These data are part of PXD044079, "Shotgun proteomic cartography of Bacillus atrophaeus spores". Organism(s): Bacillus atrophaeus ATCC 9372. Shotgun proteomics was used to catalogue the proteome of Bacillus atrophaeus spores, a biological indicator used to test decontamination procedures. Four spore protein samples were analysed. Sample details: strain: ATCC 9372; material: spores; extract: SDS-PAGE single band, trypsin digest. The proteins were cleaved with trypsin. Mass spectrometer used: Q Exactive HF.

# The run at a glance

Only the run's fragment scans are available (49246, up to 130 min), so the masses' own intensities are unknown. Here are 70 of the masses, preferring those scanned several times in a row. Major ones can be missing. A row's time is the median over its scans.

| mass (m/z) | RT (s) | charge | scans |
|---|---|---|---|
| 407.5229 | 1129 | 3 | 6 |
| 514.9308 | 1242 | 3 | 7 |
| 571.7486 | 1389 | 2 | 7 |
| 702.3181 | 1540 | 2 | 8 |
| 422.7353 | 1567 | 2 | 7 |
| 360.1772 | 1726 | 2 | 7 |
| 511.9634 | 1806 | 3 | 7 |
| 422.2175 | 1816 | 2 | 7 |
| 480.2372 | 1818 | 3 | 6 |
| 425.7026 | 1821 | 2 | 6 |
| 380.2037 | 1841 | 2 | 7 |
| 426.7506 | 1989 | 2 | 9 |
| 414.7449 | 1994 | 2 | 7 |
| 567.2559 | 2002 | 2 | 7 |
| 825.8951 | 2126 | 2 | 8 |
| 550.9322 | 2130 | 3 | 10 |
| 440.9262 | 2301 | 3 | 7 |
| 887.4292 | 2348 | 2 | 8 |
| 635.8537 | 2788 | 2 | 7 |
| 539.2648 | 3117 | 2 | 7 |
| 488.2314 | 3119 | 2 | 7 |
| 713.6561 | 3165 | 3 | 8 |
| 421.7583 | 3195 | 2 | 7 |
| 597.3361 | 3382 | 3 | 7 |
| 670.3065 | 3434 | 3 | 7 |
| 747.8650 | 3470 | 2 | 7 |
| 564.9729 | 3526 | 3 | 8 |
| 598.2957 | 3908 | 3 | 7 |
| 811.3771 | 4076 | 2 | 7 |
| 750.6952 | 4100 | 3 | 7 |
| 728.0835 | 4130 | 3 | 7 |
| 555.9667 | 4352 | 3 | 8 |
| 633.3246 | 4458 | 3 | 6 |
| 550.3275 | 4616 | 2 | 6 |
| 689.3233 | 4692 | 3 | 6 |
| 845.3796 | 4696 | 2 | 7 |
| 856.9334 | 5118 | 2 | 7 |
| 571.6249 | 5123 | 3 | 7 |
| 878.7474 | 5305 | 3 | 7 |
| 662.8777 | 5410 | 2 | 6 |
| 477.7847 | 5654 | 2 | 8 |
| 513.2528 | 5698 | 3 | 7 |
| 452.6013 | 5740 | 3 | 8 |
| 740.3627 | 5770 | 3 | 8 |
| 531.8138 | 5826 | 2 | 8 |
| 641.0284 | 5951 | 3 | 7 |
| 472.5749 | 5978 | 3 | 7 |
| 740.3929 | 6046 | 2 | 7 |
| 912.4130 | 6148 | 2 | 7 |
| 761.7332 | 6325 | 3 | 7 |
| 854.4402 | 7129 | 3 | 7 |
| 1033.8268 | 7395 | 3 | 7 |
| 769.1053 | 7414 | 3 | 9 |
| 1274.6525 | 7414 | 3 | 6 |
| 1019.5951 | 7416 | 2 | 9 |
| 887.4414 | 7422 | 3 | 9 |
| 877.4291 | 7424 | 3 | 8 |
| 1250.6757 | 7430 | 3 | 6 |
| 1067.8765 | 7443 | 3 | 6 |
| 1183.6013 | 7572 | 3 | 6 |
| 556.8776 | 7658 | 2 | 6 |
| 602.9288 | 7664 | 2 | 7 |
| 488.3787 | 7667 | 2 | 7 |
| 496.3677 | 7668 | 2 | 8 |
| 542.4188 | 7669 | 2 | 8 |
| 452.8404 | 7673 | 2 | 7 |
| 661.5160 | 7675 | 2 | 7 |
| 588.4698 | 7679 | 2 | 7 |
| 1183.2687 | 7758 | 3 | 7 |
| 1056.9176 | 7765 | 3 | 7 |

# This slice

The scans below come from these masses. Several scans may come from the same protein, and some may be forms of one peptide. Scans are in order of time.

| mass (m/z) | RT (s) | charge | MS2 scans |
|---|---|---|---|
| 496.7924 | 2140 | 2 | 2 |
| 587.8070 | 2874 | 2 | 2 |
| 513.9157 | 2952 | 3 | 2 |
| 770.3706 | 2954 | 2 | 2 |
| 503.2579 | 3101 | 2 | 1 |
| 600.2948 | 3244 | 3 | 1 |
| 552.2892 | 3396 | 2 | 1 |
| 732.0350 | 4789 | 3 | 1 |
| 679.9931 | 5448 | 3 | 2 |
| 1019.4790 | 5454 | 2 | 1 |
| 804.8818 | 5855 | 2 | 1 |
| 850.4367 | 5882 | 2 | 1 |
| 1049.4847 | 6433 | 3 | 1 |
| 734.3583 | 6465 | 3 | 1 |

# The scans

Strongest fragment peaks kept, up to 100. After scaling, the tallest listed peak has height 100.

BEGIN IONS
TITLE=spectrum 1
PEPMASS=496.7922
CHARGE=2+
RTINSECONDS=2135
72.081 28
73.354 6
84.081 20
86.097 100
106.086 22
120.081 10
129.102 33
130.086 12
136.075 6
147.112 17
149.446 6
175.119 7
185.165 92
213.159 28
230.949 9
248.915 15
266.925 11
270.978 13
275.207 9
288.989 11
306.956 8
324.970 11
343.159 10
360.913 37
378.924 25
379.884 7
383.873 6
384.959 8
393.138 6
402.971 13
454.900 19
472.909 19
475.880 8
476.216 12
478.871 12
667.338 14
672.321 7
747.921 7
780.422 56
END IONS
Proposed peptide: LVLNDYKK
How sure: 0.98
Other contenders: none in contention
From: Probable tRNA sulfurtransferase (thiI, A0ABM5M066)
Marked peaks:
m/z 86.10: Imm-L/I
m/z 185.17: a2
m/z 780.42: y6
m/z 129.10: y1-H2O
m/z 213.16: b2
m/z 72.08: Imm-V
m/z 84.08: Imm-K-NH3
m/z 147.11: y1
m/z 667.34: y5
m/z 130.09: y1-NH3
m/z 343.16: internal-LND
m/z 275.21: y2
m/z 136.08: Imm-Y
m/z 393.14: internal-NDY

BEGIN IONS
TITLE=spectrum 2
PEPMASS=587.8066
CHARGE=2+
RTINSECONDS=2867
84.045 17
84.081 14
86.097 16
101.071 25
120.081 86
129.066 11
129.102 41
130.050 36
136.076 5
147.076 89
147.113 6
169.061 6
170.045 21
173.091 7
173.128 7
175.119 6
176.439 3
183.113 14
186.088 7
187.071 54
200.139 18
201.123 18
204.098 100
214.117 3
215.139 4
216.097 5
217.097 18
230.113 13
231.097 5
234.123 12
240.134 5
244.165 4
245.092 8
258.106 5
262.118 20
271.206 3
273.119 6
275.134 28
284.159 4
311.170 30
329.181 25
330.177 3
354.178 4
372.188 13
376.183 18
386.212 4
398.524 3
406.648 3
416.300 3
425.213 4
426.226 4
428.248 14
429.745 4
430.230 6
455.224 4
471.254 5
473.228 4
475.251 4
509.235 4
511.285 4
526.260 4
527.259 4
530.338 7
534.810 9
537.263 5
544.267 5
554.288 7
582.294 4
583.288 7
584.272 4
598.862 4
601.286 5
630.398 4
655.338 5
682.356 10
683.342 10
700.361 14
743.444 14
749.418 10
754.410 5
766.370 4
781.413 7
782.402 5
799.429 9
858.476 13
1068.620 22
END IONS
Proposed peptide: VTQVTGNVTAGQ
How sure: 0.99
Other contenders: none in contention
From: Oxidoreductase associated to oxygen stress (BATR1942_02110, A0ABN3Z628)
Marked peaks:
m/z 204.10: y2
m/z 147.08: y1
m/z 187.07: y2-NH3
m/z 130.05: y1-NH3
m/z 311.17: b3-H2O
m/z 275.13: y3
m/z 101.07: Imm-Q
m/z 329.18: b3
m/z 376.18: y4
m/z 201.12: b2
m/z 84.05: Imm-Q-NH3
m/z 183.11: b2-H2O
m/z 700.36: b7
m/z 428.25: b4
m/z 230.11: internal-TQ
m/z 372.19: internal-VTGN
m/z 129.07: y1-H2O
m/z 682.36: b7-H2O
m/z 799.43: b8
m/z 186.09: y2-H2O
m/z 173.13: a2
m/z 173.09: internal-TA
m/z 781.41: b8-H2O
m/z 273.12: internal-TGN
m/z 430.23: internal-TQVT
m/z 782.40: b8-NH3
m/z 258.11: y3-NH3
m/z 511.29: b5-H2O
m/z 475.25: y5
m/z 214.12: internal-NV

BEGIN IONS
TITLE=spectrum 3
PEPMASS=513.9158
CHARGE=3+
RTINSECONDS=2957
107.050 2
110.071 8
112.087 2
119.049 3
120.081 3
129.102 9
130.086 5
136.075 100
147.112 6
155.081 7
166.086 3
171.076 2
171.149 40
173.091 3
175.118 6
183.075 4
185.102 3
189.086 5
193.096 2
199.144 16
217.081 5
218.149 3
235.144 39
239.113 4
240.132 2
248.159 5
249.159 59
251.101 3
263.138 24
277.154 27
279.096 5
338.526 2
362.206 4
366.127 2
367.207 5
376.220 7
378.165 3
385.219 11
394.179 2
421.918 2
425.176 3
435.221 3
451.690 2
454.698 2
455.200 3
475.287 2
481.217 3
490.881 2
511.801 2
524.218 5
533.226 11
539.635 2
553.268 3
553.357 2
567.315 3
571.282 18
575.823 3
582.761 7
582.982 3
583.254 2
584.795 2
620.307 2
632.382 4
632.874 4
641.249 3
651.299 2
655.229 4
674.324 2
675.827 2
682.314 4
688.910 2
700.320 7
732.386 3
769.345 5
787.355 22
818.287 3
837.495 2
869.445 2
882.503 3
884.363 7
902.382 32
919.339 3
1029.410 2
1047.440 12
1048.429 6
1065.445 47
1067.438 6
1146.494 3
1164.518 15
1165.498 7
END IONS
Proposed peptide: IYVVYDSEGEHTK
How sure: 0.99
Other contenders: none in contention
From: Oxidoreductase associated to oxygen stress (BATR1942_02110, A0ABN3Z628)
Marked peaks:
m/z 136.08: Imm-Y
m/z 249.16: a2
m/z 1065.45: y9
m/z 171.15: internal-VV-CO
m/z 235.14: internal-YV-CO
m/z 902.38: y8
m/z 277.15: b2
m/z 263.14: internal-YV
m/z 787.36: y7
m/z 571.28: y5
m/z 199.14: internal-VV
m/z 1164.52: y10
m/z 1047.44: y9-H2O
m/z 385.22: y3
m/z 533.23: y9++
m/z 129.10: y1-H2O
m/z 110.07: Imm-H
m/z 582.76: y10++
m/z 376.22: b3
m/z 700.32: y6
m/z 884.36: y8-H2O
m/z 1048.43: y9-NH3
m/z 147.11: y1
m/z 367.21: y3-H2O
m/z 217.08: internal-SE
m/z 279.10: internal-YD
m/z 248.16: y2
m/z 189.09: internal-SE-CO
m/z 130.09: y1-NH3
m/z 524.22: y9-H2O++
m/z 769.35: y7-H2O
m/z 362.21: internal-YVV
m/z 682.31: y6-H2O
m/z 239.11: internal-HT
m/z 425.18: internal-GEHT
m/z 553.27: y5-H2O
m/z 378.17: internal-VYD
m/z 1146.49: y10-H2O
m/z 251.10: internal-YD-CO
m/z 451.69: y8++
m/z 394.18: y7++
m/z 475.29: b4
m/z 366.13: internal-YDS

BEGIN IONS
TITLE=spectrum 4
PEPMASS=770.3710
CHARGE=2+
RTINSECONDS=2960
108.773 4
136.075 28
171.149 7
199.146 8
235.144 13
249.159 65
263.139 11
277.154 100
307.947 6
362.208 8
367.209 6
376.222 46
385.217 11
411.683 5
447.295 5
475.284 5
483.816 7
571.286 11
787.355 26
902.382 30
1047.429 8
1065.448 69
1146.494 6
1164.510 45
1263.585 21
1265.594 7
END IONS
Same neutral mass as scan 3, in a different charge state and at about the same time. Recurring here: scan 3's b3, b4, y3, y5, y7, y8, y9 and y10.
Proposed peptide: IYVVYDSEGEHTK
How sure: 0.99
Other contenders: none in contention
From: Oxidoreductase associated to oxygen stress (BATR1942_02110, A0ABN3Z628)
Marked peaks:
m/z 277.15: b2
m/z 1065.45: y9
m/z 249.16: a2
m/z 376.22: b3
m/z 1164.51: y10
m/z 902.38: y8
m/z 136.08: Imm-Y
m/z 787.36: y7
m/z 1263.59: y11
m/z 235.14: internal-YV-CO
m/z 263.14: internal-YV
m/z 385.22: y3
m/z 571.29: y5
m/z 362.21: internal-YVV
m/z 1047.43: y9-H2O
m/z 1146.49: y10-H2O
m/z 367.21: y3-H2O
m/z 475.28: b4
m/z 447.30: a4

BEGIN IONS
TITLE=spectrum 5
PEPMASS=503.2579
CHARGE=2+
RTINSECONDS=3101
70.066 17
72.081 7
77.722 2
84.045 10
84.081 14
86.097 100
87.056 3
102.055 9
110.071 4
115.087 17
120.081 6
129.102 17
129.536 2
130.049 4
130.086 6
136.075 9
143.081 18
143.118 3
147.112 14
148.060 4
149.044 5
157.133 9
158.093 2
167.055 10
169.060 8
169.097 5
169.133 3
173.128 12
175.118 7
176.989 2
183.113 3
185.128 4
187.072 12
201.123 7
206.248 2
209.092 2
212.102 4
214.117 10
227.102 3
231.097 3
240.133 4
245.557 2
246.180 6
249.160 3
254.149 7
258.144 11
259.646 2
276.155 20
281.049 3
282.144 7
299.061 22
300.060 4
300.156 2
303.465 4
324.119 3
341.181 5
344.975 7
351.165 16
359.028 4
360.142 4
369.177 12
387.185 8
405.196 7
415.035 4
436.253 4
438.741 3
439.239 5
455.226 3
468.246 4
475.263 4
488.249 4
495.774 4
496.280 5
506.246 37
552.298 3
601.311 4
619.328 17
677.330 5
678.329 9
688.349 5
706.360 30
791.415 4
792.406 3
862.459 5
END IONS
Proposed peptide: EGLSLTEEK
How sure: 0.99
Other contenders: none in contention
From: Acetoin dehydrogenase E1 component TPP-dependent alpha subunit (BATR1942_01640, A0ABN3Z5V3)
Marked peaks:
m/z 86.10: Imm-L/I
m/z 506.25: y4
m/z 706.36: y6
m/z 276.16: y2
m/z 129.10: y1-H2O
m/z 619.33: y5
m/z 147.11: y1
m/z 84.08: Imm-K-NH3
m/z 369.18: b4-H2O
m/z 173.13: internal-LS-CO
m/z 187.07: b2
m/z 258.14: y2-H2O
m/z 84.05: Imm-E-H2O
m/z 102.06: a1
m/z 387.19: b4
m/z 169.06: b2-H2O
m/z 201.12: internal-LS
m/z 282.14: b3-H2O
m/z 405.20: y3
m/z 130.09: y1-NH3
m/z 688.35: y6-H2O
m/z 360.14: internal-TEE
m/z 601.31: b6
m/z 231.10: internal-TE
m/z 183.11: internal-LS-H2O
m/z 438.74: y8++
m/z 300.16: b3

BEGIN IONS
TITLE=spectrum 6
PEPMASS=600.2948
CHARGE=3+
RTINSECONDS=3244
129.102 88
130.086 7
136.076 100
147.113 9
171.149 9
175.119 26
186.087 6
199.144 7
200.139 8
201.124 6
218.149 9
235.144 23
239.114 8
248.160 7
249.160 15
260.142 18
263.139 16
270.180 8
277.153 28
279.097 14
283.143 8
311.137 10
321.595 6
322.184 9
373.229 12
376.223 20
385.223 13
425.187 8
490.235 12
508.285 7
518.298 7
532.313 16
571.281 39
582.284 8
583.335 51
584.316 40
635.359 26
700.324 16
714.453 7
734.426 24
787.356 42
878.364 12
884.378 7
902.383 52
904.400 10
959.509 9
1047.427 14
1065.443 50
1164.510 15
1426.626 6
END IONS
Against scan 4, this peptide measures about 259.14 Da heavier. The peaks in common include that scan's y3, y5, y7, y8, y9 and y10. Shifted by that mass: scan 4's b3 to 635.36 (b5 here), b4 to 734.43 (b6 here).
Proposed peptide: MKIYVVYDSEGEHTK
How sure: 0.99
Other contenders: none in contention
From: Oxidoreductase associated to oxygen stress (BATR1942_02110, A0ABN3Z628)
Marked peaks:
m/z 136.08: Imm-Y
m/z 129.10: y1-H2O
m/z 902.38: y8
m/z 1065.44: y9
m/z 787.36: y7
m/z 571.28: y5
m/z 277.15: internal-IY
m/z 635.36: b5
m/z 734.43: b6
m/z 235.14: internal-YV-CO
m/z 376.22: internal-IYV
m/z 260.14: b2
m/z 700.32: y6
m/z 263.14: internal-YV
m/z 1164.51: y10
m/z 249.16: internal-IY-CO
m/z 279.10: internal-YD
m/z 1047.43: y9-H2O
m/z 385.22: y3
m/z 373.23: b3
m/z 171.15: internal-VV-CO
m/z 147.11: y1
m/z 239.11: internal-HT
m/z 130.09: y1-NH3
m/z 884.38: y8-H2O
m/z 199.14: internal-VV
m/z 248.16: y2
m/z 1426.63: y12

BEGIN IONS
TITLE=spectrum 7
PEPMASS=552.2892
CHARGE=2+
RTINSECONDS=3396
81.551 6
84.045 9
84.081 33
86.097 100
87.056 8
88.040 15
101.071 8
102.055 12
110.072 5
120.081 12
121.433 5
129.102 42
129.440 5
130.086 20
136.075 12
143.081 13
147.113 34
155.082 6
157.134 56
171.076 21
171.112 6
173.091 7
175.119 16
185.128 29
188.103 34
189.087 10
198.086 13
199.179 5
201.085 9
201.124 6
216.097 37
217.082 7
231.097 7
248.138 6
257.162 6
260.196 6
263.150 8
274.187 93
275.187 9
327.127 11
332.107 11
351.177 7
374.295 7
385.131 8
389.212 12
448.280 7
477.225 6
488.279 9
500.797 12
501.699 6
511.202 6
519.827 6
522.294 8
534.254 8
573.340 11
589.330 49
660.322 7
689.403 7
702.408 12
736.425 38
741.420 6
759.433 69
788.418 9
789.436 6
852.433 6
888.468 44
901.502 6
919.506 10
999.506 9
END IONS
Proposed peptide: NTEGLTVDVR
How sure: 0.99
Other contenders: none in contention
From: Probable tRNA sulfurtransferase (thiI, A0ABM5M066)
Marked peaks:
m/z 86.10: Imm-L/I
m/z 274.19: y2
m/z 759.43: y7
m/z 589.33: y5
m/z 888.47: y8
m/z 216.10: b2
m/z 188.10: a2
m/z 175.12: y1
m/z 88.04: Imm-D
m/z 198.09: b2-H2O
m/z 102.06: Imm-E
m/z 702.41: y6
m/z 389.21: y3
m/z 327.13: b3-H2O
m/z 84.05: Imm-E-H2O
m/z 488.28: y4
m/z 385.13: b4-NH3
m/z 87.06: a1
m/z 231.10: internal-TE
m/z 171.11: internal-GL
m/z 257.16: y2-NH3
m/z 201.12: internal-TV
m/z 741.42: y7-H2O

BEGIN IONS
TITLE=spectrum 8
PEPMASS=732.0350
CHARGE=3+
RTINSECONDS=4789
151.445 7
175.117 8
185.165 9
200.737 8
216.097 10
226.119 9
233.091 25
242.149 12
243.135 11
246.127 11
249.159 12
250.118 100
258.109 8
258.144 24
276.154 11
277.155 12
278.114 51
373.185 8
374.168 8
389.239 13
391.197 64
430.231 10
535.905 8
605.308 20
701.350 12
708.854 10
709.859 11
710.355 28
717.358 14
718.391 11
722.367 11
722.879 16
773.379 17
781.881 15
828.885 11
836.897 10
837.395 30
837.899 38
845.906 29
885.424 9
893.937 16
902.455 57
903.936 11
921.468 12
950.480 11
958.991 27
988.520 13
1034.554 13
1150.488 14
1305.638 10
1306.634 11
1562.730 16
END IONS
Proposed peptide: NYLLQEQTDENKLSEIEK
How sure: 0.99
Other contenders: none in contention
From: Acetoin dehydrogenase E1 component TPP-dependent alpha subunit (BATR1942_01640, A0ABN3Z5V3)
Marked peaks:
m/z 250.12: a2
m/z 391.20: b3
m/z 902.46: y15++
m/z 278.11: b2
m/z 837.90: y14-NH3++ isotope
m/z 837.40: y14-NH3++
m/z 845.91: y14++
m/z 958.99: y16++
m/z 258.14: y2-H2O
m/z 605.31: y5
m/z 773.38: y13-NH3++
m/z 893.94: y15-NH3++
m/z 1562.73: y13
m/z 781.88: y13++
m/z 717.36: y12++
m/z 389.24: y3
m/z 277.16: internal-YL
m/z 249.16: internal-YL-CO
m/z 242.15: internal-LQ
m/z 1306.63: y11 isotope
m/z 950.48: y16-NH3++
m/z 276.15: y2
m/z 243.14: internal-EI
m/z 718.39: y6
m/z 1305.64: y11
m/z 708.85: y12-NH3++
m/z 836.90: y14-H2O++
m/z 258.11: internal-QE
m/z 374.17: b3-NH3
m/z 373.19: b3-H2O

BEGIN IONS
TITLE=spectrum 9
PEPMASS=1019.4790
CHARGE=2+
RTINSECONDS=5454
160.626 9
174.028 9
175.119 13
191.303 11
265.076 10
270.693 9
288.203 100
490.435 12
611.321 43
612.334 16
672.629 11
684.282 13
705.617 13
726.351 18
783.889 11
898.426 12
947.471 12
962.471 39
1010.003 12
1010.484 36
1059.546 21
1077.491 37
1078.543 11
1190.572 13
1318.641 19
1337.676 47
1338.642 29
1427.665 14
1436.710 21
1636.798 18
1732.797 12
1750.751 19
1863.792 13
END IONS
Proposed peptide: ENSAAEVFIDHVDHADIR
How sure: 0.90
Other contenders: none in contention
From: Oxidoreductase associated to oxygen stress (BATR1942_02110, A0ABN3Z628)
Marked peaks:
m/z 288.20: y2
m/z 1337.68: y11
m/z 611.32: y5
m/z 962.47: y8
m/z 1077.49: y9
m/z 1010.48: precursor-H2O++
m/z 1436.71: y12
m/z 1750.75: b16
m/z 1636.80: y14
m/z 726.35: y6
m/z 1427.67: b13
m/z 175.12: y1
m/z 1190.57: y10
m/z 684.28: b7-NH3

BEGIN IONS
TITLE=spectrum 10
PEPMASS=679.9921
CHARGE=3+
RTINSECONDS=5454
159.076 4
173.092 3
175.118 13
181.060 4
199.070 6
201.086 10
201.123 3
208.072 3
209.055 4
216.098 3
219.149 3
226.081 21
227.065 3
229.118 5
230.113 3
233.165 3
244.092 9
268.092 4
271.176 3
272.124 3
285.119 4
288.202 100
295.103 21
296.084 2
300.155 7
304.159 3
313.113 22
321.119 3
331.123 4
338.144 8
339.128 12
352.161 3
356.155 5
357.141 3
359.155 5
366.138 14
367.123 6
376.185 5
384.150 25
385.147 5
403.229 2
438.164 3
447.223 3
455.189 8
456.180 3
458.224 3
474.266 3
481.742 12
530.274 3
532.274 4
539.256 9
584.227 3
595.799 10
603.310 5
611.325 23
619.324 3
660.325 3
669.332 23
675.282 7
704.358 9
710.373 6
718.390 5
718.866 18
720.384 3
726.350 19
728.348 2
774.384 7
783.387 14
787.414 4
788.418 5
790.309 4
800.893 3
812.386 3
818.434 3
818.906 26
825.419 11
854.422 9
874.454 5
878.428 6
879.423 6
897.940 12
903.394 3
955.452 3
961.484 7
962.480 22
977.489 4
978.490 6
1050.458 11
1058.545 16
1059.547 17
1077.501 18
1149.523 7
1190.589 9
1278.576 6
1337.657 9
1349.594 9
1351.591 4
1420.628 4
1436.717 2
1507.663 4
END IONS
Same neutral mass as scan 9, at another charge and at about the same time. Recurring here: that scan's y2, y5, y6, y8, y9, y10, y11 and y12.
Proposed peptide: ENSAAEVFIDHVDHADIR
How sure: 0.99
Other contenders: none in contention
From: Oxidoreductase associated to oxygen stress (BATR1942_02110, A0ABN3Z628)
Marked peaks:
m/z 288.20: y2
m/z 818.91: y14++
m/z 384.15: b4-H2O
m/z 611.33: y5
m/z 669.33: y11++
m/z 962.48: y8
m/z 313.11: b3-H2O
m/z 226.08: b2-H2O
m/z 726.35: y6
m/z 718.87: y12++
m/z 1077.50: y9
m/z 783.39: y13++
m/z 175.12: y1
m/z 897.94: y16++
m/z 481.74: y8++
m/z 825.42: y7
m/z 201.09: internal-AE
m/z 595.80: y10++
m/z 854.42: y15++
m/z 1190.59: y10
m/z 1337.66: y11
m/z 539.26: y9++
m/z 244.09: b2
m/z 455.19: b5-H2O
m/z 774.38: y13-H2O++
m/z 300.16: internal-AEV
m/z 376.19: internal-EVF
m/z 229.12: internal-EV
m/z 359.16: internal-SAAE
m/z 159.08: internal-SA
m/z 331.12: b3
m/z 173.09: internal-AE-CO
m/z 474.27: y4
m/z 272.12: internal-AAE
m/z 201.12: internal-EV-CO
m/z 584.23: b6-H2O
m/z 352.16: internal-DHV
m/z 227.07: b2-NH3
m/z 216.10: a2
m/z 447.22: internal-AEVF
m/z 230.11: internal-SAA
m/z 271.18: y2-NH3
m/z 660.33: y11-H2O++
m/z 403.23: y3
m/z 1436.72: y12
Probably co-isolated: KPYVMVC(+57.02)VPSGITAVEER, charge 3, m/z 679.02; its peaks: y2 304.16, y4 532.27, y5 603.31, b5 619.32, y6 704.36, b6 718.39, y8 874.45, b7 878.43, b8 977.49, y10 1058.55

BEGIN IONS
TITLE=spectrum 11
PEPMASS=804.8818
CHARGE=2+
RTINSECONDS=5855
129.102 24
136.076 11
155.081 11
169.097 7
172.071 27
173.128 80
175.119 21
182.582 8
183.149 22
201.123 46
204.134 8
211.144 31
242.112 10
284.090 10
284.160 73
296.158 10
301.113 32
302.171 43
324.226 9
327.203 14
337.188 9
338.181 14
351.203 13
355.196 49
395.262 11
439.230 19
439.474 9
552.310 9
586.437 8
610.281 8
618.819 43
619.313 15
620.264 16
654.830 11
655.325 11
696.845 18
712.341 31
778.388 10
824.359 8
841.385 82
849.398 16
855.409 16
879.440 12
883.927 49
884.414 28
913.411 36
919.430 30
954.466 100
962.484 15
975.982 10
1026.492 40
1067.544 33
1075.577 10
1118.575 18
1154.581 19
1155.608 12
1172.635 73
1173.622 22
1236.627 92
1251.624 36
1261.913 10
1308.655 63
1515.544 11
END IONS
Proposed peptide: NGEGPSLIEC(+57.02)ITYR
How sure: 0.90
Other contenders: none in contention
From: Acetoin dehydrogenase E1 component TPP-dependent alpha subunit (BATR1942_01640, A0ABN3Z5V3)
Marked peaks:
m/z 954.47: y7
m/z 841.39: y6
m/z 1308.66: y11
m/z 355.20: internal-GPSL
m/z 1251.62: y10
m/z 1067.54: y8
m/z 301.11: b3
m/z 712.34: y5
m/z 172.07: b2
m/z 175.12: y1
m/z 1154.58: y9
m/z 439.23: y3
m/z 338.18: y2
m/z 136.08: Imm-Y
m/z 654.83: y11++
m/z 242.11: internal-GPS
m/z 284.09: b3-NH3
m/z 552.31: y4
m/z 824.36: y6-NH3

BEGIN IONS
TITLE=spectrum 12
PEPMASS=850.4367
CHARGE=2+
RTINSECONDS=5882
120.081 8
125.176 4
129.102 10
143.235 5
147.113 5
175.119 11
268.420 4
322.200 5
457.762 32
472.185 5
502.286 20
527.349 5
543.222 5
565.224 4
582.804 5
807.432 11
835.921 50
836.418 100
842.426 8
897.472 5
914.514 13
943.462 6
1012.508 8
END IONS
Proposed peptide: unidentified

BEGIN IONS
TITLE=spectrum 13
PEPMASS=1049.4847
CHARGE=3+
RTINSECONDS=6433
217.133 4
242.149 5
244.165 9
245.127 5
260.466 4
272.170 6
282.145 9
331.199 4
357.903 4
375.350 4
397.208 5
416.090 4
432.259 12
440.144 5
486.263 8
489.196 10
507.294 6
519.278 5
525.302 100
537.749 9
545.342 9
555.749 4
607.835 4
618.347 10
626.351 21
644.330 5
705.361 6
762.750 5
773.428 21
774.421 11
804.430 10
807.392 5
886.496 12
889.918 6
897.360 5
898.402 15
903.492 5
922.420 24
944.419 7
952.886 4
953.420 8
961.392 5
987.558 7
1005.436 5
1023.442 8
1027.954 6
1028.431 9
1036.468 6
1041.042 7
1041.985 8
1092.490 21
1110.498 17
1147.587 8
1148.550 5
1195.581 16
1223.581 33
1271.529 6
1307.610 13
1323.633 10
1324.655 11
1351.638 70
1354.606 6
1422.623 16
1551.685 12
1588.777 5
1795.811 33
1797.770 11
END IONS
Proposed peptide: SREIGTYDTSIQPFEDC(+57.02)C(+57.02)TIFTPPSPK
How sure: 0.99
Other contenders: none in contention
From: Probable tRNA sulfurtransferase (thiI, A0ABM5M066)
Marked peaks:
m/z 525.30: y5
m/z 1351.64: b12
m/z 1223.58: b11
m/z 1795.81: y15
m/z 922.42: b8
m/z 626.35: y6
m/z 773.43: y7
m/z 1092.49: b10-H2O
m/z 1110.50: b10
m/z 1422.62: y12
m/z 898.40: y15++
m/z 1307.61: y11
m/z 886.50: y8
m/z 1551.69: y13
m/z 489.20: internal-PFED
m/z 282.15: internal-PPS
m/z 244.17: y2
m/z 486.26: b4
m/z 953.42: y16-H2O++
m/z 1147.59: y10
m/z 987.56: y9
m/z 507.29: y5-H2O
m/z 644.33: b6
m/z 807.39: b7
m/z 245.13: internal-PF
m/z 242.15: internal-IQ
m/z 217.13: internal-PF-CO
m/z 331.20: y3
m/z 555.75: b10++

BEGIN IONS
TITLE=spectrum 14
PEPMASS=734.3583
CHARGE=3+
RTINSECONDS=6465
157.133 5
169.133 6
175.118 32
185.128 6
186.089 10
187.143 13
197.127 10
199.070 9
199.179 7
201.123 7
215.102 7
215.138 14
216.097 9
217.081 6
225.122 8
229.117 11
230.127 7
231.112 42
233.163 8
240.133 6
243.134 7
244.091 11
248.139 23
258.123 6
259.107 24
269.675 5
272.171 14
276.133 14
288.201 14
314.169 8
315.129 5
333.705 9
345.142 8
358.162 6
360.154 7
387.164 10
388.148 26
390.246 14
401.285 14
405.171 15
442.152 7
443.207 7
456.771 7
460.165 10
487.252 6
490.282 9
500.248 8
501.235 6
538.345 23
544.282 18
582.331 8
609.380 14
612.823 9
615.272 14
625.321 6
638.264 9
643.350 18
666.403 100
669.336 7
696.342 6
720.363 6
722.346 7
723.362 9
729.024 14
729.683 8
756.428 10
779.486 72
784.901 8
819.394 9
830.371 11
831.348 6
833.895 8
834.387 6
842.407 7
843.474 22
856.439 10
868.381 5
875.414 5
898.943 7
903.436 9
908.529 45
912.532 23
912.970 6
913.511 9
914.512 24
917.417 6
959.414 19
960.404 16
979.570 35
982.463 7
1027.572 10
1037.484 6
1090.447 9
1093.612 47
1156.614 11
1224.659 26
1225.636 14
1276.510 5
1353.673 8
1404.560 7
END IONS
Proposed peptide: QFELDTNEMNAEIGAHILR
How sure: 0.99
Other contenders: none in contention
From: Probable tRNA sulfurtransferase (thiI, A0ABM5M066)
Marked peaks:
m/z 666.40: y6
m/z 779.49: y7
m/z 1093.61: y10
m/z 908.53: y8
m/z 979.57: y9
m/z 175.12: y1
m/z 388.15: b3-NH3
m/z 1224.66: y11
m/z 259.11: b2-NH3
m/z 248.14: a2
m/z 538.35: y4
m/z 959.41: b8-H2O
m/z 960.40: b8-NH3
m/z 405.17: b3
m/z 276.13: b2
m/z 215.14: internal-EL-CO
m/z 609.38: y5
m/z 288.20: y2
m/z 401.29: y3
m/z 615.27: b5-H2O
m/z 390.25: y7++
m/z 830.37: b7-H2O
m/z 244.09: internal-NE
m/z 229.12: internal-LD
m/z 387.16: b3-H2O
m/z 460.17: internal-DTNE
m/z 186.09: internal-NA
m/z 333.71: y6++
m/z 1090.45: b9-H2O
m/z 199.07: internal-DT-H2O
m/z 612.82: y11++
m/z 216.10: internal-TN
m/z 490.28: y9++
m/z 345.14: internal-TNE
m/z 500.25: b4-H2O
m/z 1353.67: y12
m/z 784.90: y14++
m/z 314.17: internal-AEI
m/z 225.12: internal-EL-H2O
m/z 833.90: y15-NH3++
m/z 1404.56: b12-H2O
m/z 898.94: y16++
m/z 243.13: internal-EL
m/z 842.41: y15++
m/z 201.12: internal-LD-CO
m/z 258.12: b2-H2O
m/z 501.24: b4-NH3
m/z 217.08: internal-DT
m/z 358.16: internal-ELD
m/z 831.35: b7-NH3
m/z 1276.51: b11-NH3
m/z 315.13: internal-NAE
m/z 269.68: y4++

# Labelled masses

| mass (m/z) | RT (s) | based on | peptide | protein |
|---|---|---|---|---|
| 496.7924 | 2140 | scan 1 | LVLNDYKK | thiI |
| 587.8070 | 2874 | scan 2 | VTQVTGNVTAGQ | Oxidoreductase associated to oxygen stress (A0ABN3Z628) |
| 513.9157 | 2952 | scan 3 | IYVVYDSEGEHTK | Oxidoreductase associated to oxygen stress (A0ABN3Z628) |
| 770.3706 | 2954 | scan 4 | IYVVYDSEGEHTK | Oxidoreductase associated to oxygen stress (A0ABN3Z628) |
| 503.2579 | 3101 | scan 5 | EGLSLTEEK | Acetoin dehydrogenase E1 component TPP-dependent alpha subunit (A0ABN3Z5V3) |
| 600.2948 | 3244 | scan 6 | MKIYVVYDSEGEHTK | Oxidoreductase associated to oxygen stress (A0ABN3Z628) |
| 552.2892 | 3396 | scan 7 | NTEGLTVDVR | thiI |
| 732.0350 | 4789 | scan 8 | NYLLQEQTDENKLSEIEK | Acetoin dehydrogenase E1 component TPP-dependent alpha subunit (A0ABN3Z5V3) |
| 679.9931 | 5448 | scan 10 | ENSAAEVFIDHVDHADIR | Oxidoreductase associated to oxygen stress (A0ABN3Z628) |
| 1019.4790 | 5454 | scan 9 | ENSAAEVFIDHVDHADIR | Oxidoreductase associated to oxygen stress (A0ABN3Z628) |
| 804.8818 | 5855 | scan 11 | NGEGPSLIEC(+57.02)ITYR | Acetoin dehydrogenase E1 component TPP-dependent alpha subunit (A0ABN3Z5V3) |
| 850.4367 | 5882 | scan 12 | unknown | - |
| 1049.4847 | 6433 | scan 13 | SREIGTYDTSIQPFEDC(+57.02)C(+57.02)TIFTPPSPK | thiI |
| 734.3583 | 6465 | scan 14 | QFELDTNEMNAEIGAHILR | thiI |

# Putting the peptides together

- Scans 1, 7, 13 and 14: 4 peptides of Probable tRNA sulfurtransferase (thiI, A0ABM5M066). These scans cover residues 33-40, 116-144 and 328-354 of its 401 residues.
- Scans 2, 3, 4, 6, 9 and 10: 4 peptides of Oxidoreductase associated to oxygen stress (BATR1942_02110, A0ABN3Z628). These scans cover residues 1-15, 27-44 and 165-176 of its 176 residues.
- Scans 5, 8 and 11: 3 peptides of Acetoin dehydrogenase E1 component TPP-dependent alpha subunit (BATR1942_01640, A0ABN3Z5V3). These scans cover residues 7-15, 234-247 and 280-297 of its 329 residues.